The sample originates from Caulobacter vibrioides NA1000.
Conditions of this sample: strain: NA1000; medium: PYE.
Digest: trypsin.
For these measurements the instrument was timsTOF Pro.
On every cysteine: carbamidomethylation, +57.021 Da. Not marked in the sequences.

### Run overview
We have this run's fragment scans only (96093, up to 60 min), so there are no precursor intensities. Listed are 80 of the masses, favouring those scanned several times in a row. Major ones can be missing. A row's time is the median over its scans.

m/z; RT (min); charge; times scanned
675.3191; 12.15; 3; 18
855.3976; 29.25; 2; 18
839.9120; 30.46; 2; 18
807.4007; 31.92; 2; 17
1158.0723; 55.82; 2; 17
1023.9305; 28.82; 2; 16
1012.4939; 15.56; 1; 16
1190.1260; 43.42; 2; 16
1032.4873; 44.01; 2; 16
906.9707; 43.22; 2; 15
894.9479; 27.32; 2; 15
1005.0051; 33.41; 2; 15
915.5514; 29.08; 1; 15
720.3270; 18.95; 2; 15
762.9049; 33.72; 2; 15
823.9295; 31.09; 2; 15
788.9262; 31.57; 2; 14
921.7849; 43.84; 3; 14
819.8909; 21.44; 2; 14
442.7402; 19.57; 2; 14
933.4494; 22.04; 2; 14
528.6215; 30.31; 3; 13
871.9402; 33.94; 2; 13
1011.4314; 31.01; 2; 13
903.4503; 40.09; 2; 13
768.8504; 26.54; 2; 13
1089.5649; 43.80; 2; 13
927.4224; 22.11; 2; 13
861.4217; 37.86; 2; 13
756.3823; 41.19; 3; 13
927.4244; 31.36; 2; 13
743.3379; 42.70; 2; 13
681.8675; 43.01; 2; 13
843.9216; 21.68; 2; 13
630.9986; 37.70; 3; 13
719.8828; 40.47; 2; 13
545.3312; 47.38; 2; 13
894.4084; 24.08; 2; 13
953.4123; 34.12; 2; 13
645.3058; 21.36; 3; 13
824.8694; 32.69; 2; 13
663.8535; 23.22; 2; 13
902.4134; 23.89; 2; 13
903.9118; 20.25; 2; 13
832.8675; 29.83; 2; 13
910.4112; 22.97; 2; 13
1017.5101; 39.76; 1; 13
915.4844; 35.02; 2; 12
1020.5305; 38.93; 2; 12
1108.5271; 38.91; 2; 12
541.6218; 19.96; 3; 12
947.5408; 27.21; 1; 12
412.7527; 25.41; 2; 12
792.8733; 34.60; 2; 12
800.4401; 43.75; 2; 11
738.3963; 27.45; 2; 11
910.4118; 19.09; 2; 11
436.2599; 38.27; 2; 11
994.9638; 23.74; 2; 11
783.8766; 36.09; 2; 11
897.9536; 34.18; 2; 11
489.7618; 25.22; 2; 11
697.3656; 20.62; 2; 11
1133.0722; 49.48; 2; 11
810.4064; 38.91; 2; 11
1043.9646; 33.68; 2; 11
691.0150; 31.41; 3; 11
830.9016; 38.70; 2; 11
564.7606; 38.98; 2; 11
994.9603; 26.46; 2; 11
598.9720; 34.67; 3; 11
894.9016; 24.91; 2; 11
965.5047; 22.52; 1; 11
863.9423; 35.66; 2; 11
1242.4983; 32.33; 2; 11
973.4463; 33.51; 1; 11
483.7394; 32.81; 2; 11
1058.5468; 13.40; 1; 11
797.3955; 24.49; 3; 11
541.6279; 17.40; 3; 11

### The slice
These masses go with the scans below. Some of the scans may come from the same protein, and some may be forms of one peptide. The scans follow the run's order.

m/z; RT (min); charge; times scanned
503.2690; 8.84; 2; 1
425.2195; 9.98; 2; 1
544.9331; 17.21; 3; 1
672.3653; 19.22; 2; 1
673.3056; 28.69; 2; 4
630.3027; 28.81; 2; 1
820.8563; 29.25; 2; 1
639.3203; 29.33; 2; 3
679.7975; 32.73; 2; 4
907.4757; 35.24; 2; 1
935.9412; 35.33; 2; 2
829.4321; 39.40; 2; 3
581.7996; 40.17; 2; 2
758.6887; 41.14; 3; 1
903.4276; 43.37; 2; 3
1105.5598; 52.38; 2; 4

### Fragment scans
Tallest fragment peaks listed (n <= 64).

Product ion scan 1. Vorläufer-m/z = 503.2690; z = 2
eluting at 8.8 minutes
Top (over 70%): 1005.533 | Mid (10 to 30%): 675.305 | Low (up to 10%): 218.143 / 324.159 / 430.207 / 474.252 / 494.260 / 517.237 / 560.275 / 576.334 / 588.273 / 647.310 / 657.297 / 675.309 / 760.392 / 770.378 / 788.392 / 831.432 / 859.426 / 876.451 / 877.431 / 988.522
Call: RASDSASLAK (confident, 99%)
From: Zn-dependent protease TldD (CCNA_03522, A0A0H3CDI5)
What each peak is: b4 430.207 | precursor-H2O^2 494.260 | b5 517.237 | a6 560.275 | y6 576.334 | b6 588.273 | a7 647.310 | b7-H2O 657.297 | b7 675.305 | a8 760.392 | b8-H2O 770.378 | b8 788.392 | a9 831.432 | b9 859.426 | precursor 1005.533

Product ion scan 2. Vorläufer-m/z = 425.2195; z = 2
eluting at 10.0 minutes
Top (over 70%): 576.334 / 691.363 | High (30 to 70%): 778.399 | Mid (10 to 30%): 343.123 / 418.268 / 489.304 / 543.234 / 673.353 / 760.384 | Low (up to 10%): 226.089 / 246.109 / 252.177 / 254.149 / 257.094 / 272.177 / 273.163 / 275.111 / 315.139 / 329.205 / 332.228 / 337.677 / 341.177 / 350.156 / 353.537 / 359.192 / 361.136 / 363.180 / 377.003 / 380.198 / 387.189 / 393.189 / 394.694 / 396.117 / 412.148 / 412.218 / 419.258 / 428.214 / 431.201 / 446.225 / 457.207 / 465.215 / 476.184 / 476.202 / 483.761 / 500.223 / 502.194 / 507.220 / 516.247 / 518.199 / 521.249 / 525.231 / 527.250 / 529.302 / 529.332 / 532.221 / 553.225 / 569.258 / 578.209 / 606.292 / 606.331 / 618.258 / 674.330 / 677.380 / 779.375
Call: ASDSASLAK (confident, 99%)
From: Zn-dependent protease TldD (CCNA_03522, A0A0H3CDI5)
What each peak is: a3 246.109 | y7-NH3^2 337.677 | b4-H2O 343.123 | internal SASL 359.192 | b4 361.136 | y4 418.268 | y5 489.304 | y6 576.334 | y7-H2O 673.353 | y7-NH3 674.330 | y7 691.363 | y8-H2O 760.384 | y8 778.399

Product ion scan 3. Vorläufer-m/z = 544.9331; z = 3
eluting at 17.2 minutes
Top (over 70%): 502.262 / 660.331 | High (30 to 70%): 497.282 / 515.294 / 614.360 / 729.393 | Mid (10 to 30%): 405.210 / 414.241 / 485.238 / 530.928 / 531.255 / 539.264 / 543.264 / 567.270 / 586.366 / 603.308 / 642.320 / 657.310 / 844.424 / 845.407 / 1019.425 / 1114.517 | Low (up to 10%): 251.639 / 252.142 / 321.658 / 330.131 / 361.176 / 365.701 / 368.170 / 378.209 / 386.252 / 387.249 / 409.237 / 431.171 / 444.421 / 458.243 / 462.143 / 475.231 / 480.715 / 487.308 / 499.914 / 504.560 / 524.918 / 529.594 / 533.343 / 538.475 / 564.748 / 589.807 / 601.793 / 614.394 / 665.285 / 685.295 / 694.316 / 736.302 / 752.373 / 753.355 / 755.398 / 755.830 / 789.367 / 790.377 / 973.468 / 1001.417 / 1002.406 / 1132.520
Call: RGSLTVDDEGTPTER (confident, 99%)
From: Zn-dependent protease TldD (CCNA_03522, A0A0H3CDI5)
What each peak is: y4^2 251.639 | y6-H2O^2 321.658 | internal VDD 330.131 | a4 386.252 | y3 405.210 | b4 414.241 | y4-NH3 485.238 | b5-H2O 497.282 | y4 502.262 | b5 515.294 | precursor-NH3^3 539.264 | a6 586.366 | y5 603.308 | b6 614.360 | y6-H2O 642.320 | y6 660.331 | b7 729.393 | y7 789.367 | b8 844.424 | b9 973.468 | y9-H2O 1001.417 | y9-NH3 1002.406 | y9 1019.425 | b11-NH3 1114.517

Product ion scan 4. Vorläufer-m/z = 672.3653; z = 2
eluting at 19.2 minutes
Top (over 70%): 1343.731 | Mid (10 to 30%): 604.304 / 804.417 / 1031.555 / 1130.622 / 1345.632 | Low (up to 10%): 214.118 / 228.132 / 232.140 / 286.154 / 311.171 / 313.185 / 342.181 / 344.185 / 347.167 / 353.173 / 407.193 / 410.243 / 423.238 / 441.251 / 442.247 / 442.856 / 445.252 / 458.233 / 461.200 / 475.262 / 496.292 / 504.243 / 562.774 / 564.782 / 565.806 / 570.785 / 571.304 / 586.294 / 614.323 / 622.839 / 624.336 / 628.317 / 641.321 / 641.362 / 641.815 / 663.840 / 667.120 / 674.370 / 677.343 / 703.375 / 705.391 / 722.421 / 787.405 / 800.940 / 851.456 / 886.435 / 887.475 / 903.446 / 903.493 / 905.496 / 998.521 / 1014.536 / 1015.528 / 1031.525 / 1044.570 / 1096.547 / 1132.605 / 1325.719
Call: VNVQVTVEKDGR (confident, 99%)
From: Zn-dependent protease TldD (CCNA_03522, A0A0H3CDI5)
What each peak is: b2 214.118 | y2 232.140 | b3 313.185 | y3 347.167 | b4-H2O 423.238 | b4 441.251 | y4-NH3 458.233 | y4 475.262 | y10^2 565.806 | y5-H2O 586.294 | y5 604.304 | y11-NH3^2 614.323 | y11^2 622.839 | b6-NH3 624.336 | b6 641.362 | y6 703.375 | b7-H2O 722.421 | y7-NH3 787.405 | y7 804.417 | b8-H2O 851.456 | y8 903.493 | y9-NH3 1014.536 | y9 1031.555 | y10 1130.622 | precursor 1343.731

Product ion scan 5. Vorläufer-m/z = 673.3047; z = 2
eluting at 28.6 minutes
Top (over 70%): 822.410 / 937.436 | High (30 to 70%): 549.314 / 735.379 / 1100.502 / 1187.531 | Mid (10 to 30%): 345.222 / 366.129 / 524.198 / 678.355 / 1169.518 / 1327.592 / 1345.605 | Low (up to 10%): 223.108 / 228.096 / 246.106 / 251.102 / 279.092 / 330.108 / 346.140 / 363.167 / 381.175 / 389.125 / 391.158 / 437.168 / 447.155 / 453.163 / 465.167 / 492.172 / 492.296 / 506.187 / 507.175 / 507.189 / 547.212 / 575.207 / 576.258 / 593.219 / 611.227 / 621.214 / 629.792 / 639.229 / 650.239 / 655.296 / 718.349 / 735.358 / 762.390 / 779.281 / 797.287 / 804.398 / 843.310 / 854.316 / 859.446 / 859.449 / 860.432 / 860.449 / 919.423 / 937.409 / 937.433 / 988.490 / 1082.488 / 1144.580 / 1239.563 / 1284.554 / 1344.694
Call: SASYDSGEGFGLR (confident, 99%)
From: Zn-dependent protease TldD (CCNA_03522, A0A0H3CDI5)
What each peak is: internal SY-CO 223.108 | b3-H2O 228.096 | b3 246.106 | internal SY 251.102 | y3 345.222 | internal SYD 366.129 | b4-H2O 391.158 | internal ASYD 437.168 | internal SYDS 453.163 | y4 492.296 | b5-H2O 506.187 | b5 524.198 | y5 549.314 | b6-H2O 593.219 | b6 611.227 | y12^2 629.792 | b7-H2O 650.239 | y6 678.355 | y7-NH3 718.349 | y7 735.379 | b8-H2O 779.281 | b8 797.287 | y8-H2O 804.398 | y8 822.410 | b9 854.316 | y9-H2O 919.423 | y9 937.436 | y10-H2O 1082.488 | y10 1100.502 | y11-H2O 1169.518 | y11 1187.531 | precursor 1345.605
Probably co-isolated: TVGVEPAQAVMSR, 2+, precursor 672.85. Ions: y7 762.390 | y8 859.446 | y9 988.490 | y11 1144.580

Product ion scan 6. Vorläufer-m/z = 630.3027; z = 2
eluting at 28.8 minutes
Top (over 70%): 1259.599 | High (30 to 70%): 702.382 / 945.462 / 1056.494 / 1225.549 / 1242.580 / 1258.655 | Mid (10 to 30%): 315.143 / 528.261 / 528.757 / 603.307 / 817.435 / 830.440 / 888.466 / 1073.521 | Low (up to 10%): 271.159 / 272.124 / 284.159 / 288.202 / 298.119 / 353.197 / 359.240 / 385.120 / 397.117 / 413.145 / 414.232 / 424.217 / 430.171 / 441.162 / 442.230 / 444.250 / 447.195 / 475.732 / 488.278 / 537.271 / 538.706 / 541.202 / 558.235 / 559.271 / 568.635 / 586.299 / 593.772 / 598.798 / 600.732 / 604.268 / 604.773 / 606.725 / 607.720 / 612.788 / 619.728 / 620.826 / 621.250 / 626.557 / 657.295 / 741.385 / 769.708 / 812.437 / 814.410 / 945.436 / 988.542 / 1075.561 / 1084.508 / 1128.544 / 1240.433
Call: WQDQVDEALR (confident, 99%)
From: Zn-dependent protease TldD (CCNA_03522, A0A0H3CDI5)
What each peak is: y2 288.202 | b2-NH3 298.119 | b2 315.143 | y3 359.240 | b3-NH3 413.145 | b3 430.171 | y4 488.278 | y9-H2O^2 528.261 | y9-NH3^2 528.757 | y9^2 537.271 | b4-NH3 541.202 | b4 558.235 | y5 603.307 | b5 657.295 | y6 702.382 | y7-H2O 812.437 | y7 830.440 | y8 945.462 | y9-NH3 1056.494 | y9 1073.521 | precursor 1259.599
Probably co-isolated: SPSVANPNVAFR, 2+, precursor 629.83. Ions: b3 272.124 | b5 442.230 | y7 817.435 | y8 888.466

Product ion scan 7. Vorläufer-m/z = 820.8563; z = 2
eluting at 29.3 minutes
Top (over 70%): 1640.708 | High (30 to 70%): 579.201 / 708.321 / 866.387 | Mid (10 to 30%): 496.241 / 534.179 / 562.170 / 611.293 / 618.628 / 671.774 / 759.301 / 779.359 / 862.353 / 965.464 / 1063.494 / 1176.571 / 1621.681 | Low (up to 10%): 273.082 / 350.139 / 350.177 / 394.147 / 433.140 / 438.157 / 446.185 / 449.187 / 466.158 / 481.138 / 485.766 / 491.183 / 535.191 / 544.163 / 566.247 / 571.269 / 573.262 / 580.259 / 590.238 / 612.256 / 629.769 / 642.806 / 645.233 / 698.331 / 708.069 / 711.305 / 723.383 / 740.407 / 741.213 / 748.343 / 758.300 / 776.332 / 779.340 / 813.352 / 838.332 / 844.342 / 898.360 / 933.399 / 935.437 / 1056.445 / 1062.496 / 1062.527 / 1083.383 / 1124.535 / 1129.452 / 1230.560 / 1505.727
Call: YGEDNPVSAPDFSDK (confident, 99%)
From: Zn-dependent protease TldD (CCNA_03522, A0A0H3CDI5)
What each peak is: b3 350.139 | y4 496.241 | b5-NH3 562.170 | b5 579.201 | y11-NH3^2 580.259 | y6 708.321 | b7-NH3 758.300 | y7 779.359 | b8-H2O 844.342 | b8 862.353 | y8 866.387 | b9 933.399 | y9 965.464 | y10 1062.496 | y11 1176.571 | precursor 1640.708

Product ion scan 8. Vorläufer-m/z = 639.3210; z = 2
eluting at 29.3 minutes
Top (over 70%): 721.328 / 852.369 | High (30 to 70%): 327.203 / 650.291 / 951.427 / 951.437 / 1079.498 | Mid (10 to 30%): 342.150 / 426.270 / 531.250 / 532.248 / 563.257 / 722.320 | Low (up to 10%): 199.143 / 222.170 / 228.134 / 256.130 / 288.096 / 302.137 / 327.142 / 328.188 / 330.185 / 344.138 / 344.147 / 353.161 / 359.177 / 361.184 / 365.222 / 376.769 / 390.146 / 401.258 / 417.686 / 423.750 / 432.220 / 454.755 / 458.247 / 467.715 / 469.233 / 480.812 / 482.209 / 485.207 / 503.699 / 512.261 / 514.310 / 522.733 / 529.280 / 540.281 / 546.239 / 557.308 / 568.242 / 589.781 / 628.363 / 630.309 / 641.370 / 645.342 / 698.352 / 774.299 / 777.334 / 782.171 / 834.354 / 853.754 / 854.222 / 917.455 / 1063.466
Call: VVQVMASMAGER (confident, 99%)
From: Zn-dependent protease TldD (CCNA_03522, A0A0H3CDI5)
What each peak is: b2 199.143 | internal VQ 228.134 | b3 327.203 | y3 361.184 | y8-H2O^2 417.686 | b4 426.270 | y4 432.220 | y9-NH3^2 467.715 | y10-H2O^2 531.250 | b5-NH3 540.281 | y5-NH3 546.239 | b5 557.308 | y5 563.257 | y11^2 589.781 | precursor-H2O^2 630.309 | y6 650.291 | b7-NH3 698.352 | y7 721.328 | y8-H2O 834.354 | y8 852.369 | b9 917.455 | y9 951.437 | y10 1079.498

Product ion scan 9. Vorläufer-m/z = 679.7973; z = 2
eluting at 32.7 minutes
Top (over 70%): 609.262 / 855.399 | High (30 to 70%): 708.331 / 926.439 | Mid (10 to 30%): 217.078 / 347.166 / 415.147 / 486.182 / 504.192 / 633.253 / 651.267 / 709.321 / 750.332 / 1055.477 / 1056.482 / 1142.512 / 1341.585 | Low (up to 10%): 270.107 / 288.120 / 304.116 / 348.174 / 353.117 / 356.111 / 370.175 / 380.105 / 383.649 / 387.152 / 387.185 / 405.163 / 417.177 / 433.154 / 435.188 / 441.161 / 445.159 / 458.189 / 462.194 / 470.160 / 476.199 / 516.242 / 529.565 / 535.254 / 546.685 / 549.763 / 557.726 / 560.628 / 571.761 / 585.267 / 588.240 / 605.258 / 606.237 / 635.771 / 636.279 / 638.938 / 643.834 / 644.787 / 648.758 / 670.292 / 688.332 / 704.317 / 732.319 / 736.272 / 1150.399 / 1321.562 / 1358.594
Call: SESEAFVFDDGR (confident, 99%)
From: Zn-dependent protease TldD (CCNA_03522, A0A0H3CDI5)
What each peak is: b2 217.078 | internal SEA-H2O 270.107 | internal SEA 288.120 | b3 304.116 | y3 347.166 | a4 405.163 | b4-H2O 415.147 | b4 433.154 | internal SEAF 435.188 | y4 462.194 | a5 476.199 | b5-H2O 486.182 | b5 504.192 | y10^2 571.761 | y5 609.262 | b6-H2O 633.253 | y11^2 636.279 | b6 651.267 | y6 708.331 | b7-H2O 732.319 | b7 750.332 | y7 855.399 | y8 926.439 | y9 1055.477 | y9 M+1 1056.482 | y10 1142.512 | precursor 1358.594

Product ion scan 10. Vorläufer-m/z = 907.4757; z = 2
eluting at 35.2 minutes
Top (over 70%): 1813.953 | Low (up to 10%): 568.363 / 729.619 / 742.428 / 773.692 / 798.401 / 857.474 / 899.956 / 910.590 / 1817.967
Call: VAAPGVTVFDDGSIPGRR (possible, 60%)
From: Zn-dependent protease TldD (CCNA_03522, A0A0H3CDI5), if the peptide is right
What each peak is: y7 742.428 | y8 857.474 | precursor 1813.953

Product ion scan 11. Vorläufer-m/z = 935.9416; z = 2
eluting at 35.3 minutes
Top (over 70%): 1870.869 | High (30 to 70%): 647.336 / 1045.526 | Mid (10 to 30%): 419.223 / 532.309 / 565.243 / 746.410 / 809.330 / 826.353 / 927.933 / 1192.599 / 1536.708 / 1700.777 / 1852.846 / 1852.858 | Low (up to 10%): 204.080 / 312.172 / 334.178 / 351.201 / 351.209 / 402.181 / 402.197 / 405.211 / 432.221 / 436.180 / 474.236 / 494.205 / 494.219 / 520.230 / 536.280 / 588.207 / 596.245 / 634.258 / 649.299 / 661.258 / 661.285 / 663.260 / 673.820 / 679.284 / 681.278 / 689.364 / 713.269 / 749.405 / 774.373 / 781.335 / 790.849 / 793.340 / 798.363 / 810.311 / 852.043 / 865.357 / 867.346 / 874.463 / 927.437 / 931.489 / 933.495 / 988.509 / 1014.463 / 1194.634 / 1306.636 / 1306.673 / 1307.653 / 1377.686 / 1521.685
Call: GLYCANFGGGQVDITNGK (confident, 99%)
From: Zn-dependent protease TldD (CCNA_03522, A0A0H3CDI5)
What each peak is: b3 334.178 | y4-NH3 402.197 | y4 419.223 | b4 494.205 | y5 532.309 | b5 565.243 | y6 647.336 | b6-H2O 661.285 | b6 679.284 | y7 746.410 | a7 798.363 | b7-NH3 809.330 | b7 826.353 | b8-H2O 865.357 | y8 874.463 | precursor-NH3^2 927.437 | precursor-NH3^2 M+1 927.933 | y9 931.489 | y10 988.509 | y11 1045.526 | y12 1192.599 | y13 1306.636 | y14 1377.686 | b15-NH3 1536.708 | y16 1700.777 | precursor 1870.869

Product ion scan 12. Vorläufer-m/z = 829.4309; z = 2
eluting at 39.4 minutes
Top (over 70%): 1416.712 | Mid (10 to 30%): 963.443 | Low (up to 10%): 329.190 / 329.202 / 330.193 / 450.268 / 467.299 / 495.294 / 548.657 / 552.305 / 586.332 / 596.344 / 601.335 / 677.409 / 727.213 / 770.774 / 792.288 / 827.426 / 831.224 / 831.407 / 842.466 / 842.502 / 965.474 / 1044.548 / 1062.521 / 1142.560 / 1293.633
Call: VAAPGVTVFDDGSIPGR (probable, 90%)
From: Zn-dependent protease TldD (CCNA_03522, A0A0H3CDI5)
What each peak is: y3 329.190 | a6 467.299 | b6 495.294 | y6 586.332 | b7 596.344 | internal PGVTVF 601.335 | b8-H2O 677.409 | b9 842.466 | y9 963.443 | y10 1062.521 | y14 1416.712

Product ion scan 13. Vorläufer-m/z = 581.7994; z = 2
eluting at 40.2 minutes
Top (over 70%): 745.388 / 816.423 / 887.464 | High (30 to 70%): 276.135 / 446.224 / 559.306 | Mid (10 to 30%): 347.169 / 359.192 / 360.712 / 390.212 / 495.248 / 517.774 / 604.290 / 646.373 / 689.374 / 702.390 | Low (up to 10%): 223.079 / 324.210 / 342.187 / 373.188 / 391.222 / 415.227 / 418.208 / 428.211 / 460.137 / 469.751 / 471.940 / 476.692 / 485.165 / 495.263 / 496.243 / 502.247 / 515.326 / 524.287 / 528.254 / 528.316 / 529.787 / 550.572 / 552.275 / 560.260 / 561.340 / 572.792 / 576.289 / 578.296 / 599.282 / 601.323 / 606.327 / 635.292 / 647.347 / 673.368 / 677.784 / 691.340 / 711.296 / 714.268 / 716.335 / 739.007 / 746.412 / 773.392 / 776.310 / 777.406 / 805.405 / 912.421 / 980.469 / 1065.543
Call: AGFAAWISPDK (confident, 99%)
From: Zn-dependent protease TldD (CCNA_03522, A0A0H3CDI5)
What each peak is: b3 276.135 | b4 347.169 | y3 359.192 | a5 390.212 | b5 418.208 | y4-H2O 428.211 | y4 446.224 | y9^2 517.774 | y5 559.306 | precursor-H2O^2 572.792 | a6 576.289 | b6 604.290 | y6 745.388 | y7 816.423 | y8 887.464

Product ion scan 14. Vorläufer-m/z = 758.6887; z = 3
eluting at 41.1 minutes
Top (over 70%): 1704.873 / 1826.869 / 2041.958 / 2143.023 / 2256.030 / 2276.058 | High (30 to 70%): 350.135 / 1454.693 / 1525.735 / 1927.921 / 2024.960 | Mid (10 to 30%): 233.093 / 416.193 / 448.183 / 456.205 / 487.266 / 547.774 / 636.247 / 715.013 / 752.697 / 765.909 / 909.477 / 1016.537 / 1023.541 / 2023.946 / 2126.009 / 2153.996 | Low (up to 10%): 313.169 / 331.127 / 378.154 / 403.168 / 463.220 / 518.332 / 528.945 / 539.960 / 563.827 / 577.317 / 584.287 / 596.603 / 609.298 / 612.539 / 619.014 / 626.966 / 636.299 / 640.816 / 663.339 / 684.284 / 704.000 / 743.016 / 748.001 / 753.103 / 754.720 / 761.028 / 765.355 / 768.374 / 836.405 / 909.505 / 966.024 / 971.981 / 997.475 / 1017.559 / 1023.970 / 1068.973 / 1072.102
Call: MTNTGMLAGEHDPQEMIASLK (probable, 90%)
From: Zn-dependent protease TldD (CCNA_03522, A0A0H3CDI5)
What each peak is: b2 233.093 | b4 448.183 | b6 636.247 | precursor-H2O^3 752.697 | y9 1016.537 | y13 1454.693 | y14 1525.735 | y17 1826.869 | y18 1927.921 | y19-H2O 2023.946 | y19-NH3 2024.960 | y19 2041.958 | y20-NH3 2126.009 | y20 2143.023

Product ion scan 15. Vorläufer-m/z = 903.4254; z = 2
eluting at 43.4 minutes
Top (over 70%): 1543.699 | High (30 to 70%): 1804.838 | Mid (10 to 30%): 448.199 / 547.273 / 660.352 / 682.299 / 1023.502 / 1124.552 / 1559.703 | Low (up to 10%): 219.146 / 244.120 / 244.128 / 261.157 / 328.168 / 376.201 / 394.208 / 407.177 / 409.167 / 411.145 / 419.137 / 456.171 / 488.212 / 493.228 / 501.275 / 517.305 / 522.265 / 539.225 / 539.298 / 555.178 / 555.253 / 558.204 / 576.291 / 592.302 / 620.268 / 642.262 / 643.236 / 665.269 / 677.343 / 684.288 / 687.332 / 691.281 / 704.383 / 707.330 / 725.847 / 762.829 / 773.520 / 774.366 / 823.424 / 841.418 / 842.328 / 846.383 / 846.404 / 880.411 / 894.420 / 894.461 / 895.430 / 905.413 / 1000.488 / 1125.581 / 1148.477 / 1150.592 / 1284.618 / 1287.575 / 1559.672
Call: FVFQCTEAYLVEDGK (confident, 99%)
From: Zn-dependent protease TldD (CCNA_03522, A0A0H3CDI5)
What each peak is: a2 219.146 | b3-H2O 376.201 | b3 394.208 | y4 448.199 | b4 522.265 | y5 547.273 | y6 660.352 | b5-NH3 665.269 | b5 682.299 | y7 823.424 | precursor-H2O^2 894.420 | y8 894.461 | y9 1023.502 | y10 1124.552 | y13 1559.703

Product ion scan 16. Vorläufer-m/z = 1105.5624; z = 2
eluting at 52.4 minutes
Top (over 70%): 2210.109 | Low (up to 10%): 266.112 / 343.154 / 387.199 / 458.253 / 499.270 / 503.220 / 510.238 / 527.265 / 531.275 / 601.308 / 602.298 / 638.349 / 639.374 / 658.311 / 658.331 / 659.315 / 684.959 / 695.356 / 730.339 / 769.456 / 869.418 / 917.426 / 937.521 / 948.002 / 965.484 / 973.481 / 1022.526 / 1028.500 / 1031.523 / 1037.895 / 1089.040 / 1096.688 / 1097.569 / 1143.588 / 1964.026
Call: MNAPIPASSLSILDAAGVDPDR (probable, 90%)
From: Zn-dependent protease TldD (CCNA_03522, A0A0H3CDI5)
What each peak is: y3 387.199 | a5 499.270 | b5-NH3 510.238 | b5 527.265 | y6 658.311 | b7 695.356 | b9 869.418 | b10-NH3 965.484 | y10 1028.500 | y21-NH3^2 1031.523 | precursor 2210.109

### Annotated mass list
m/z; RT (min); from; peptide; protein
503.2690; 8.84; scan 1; RASDSASLAK; Zn-dependent protease TldD (A0A0H3CDI5)
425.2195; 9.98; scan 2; ASDSASLAK; Zn-dependent protease TldD (A0A0H3CDI5)
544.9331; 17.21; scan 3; RGSLTVDDEGTPTER; Zn-dependent protease TldD (A0A0H3CDI5)
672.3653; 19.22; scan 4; VNVQVTVEKDGR; Zn-dependent protease TldD (A0A0H3CDI5)
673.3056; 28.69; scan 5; SASYDSGEGFGLR; Zn-dependent protease TldD (A0A0H3CDI5)
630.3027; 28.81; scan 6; WQDQVDEALR; Zn-dependent protease TldD (A0A0H3CDI5)
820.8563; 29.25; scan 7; YGEDNPVSAPDFSDK; Zn-dependent protease TldD (A0A0H3CDI5)
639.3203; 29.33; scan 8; VVQVMASMAGER; Zn-dependent protease TldD (A0A0H3CDI5)
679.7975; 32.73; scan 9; SESEAFVFDDGR; Zn-dependent protease TldD (A0A0H3CDI5)
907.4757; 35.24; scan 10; VAAPGVTVFDDGSIPGRR (uncertain); Zn-dependent protease TldD (A0A0H3CDI5), if the peptide is right
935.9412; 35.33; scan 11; GLYCANFGGGQVDITNGK; Zn-dependent protease TldD (A0A0H3CDI5)
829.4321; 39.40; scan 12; VAAPGVTVFDDGSIPGR; Zn-dependent protease TldD (A0A0H3CDI5)
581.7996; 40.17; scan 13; AGFAAWISPDK; Zn-dependent protease TldD (A0A0H3CDI5)
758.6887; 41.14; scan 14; MTNTGMLAGEHDPQEMIASLK; Zn-dependent protease TldD (A0A0H3CDI5)
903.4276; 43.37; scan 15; FVFQCTEAYLVEDGK; Zn-dependent protease TldD (A0A0H3CDI5)
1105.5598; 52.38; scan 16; MNAPIPASSLSILDAAGVDPDR; Zn-dependent protease TldD (A0A0H3CDI5)

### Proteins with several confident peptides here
- Scans 1, 2, 3, 4, 5, 6, 7, 8, 9, 11, 12, 13, 14, 15 and 16: 15 peptides of Zn-dependent protease TldD (CCNA_03522, A0A0H3CDI5). These scans cover residues 1-22, 44-55, 58-70, 92-101, 120-134, 152-163, 185-196, 208-228, 285-316, 359-379 and 381-413 of its 478 residues. Scan 10 may belong here too.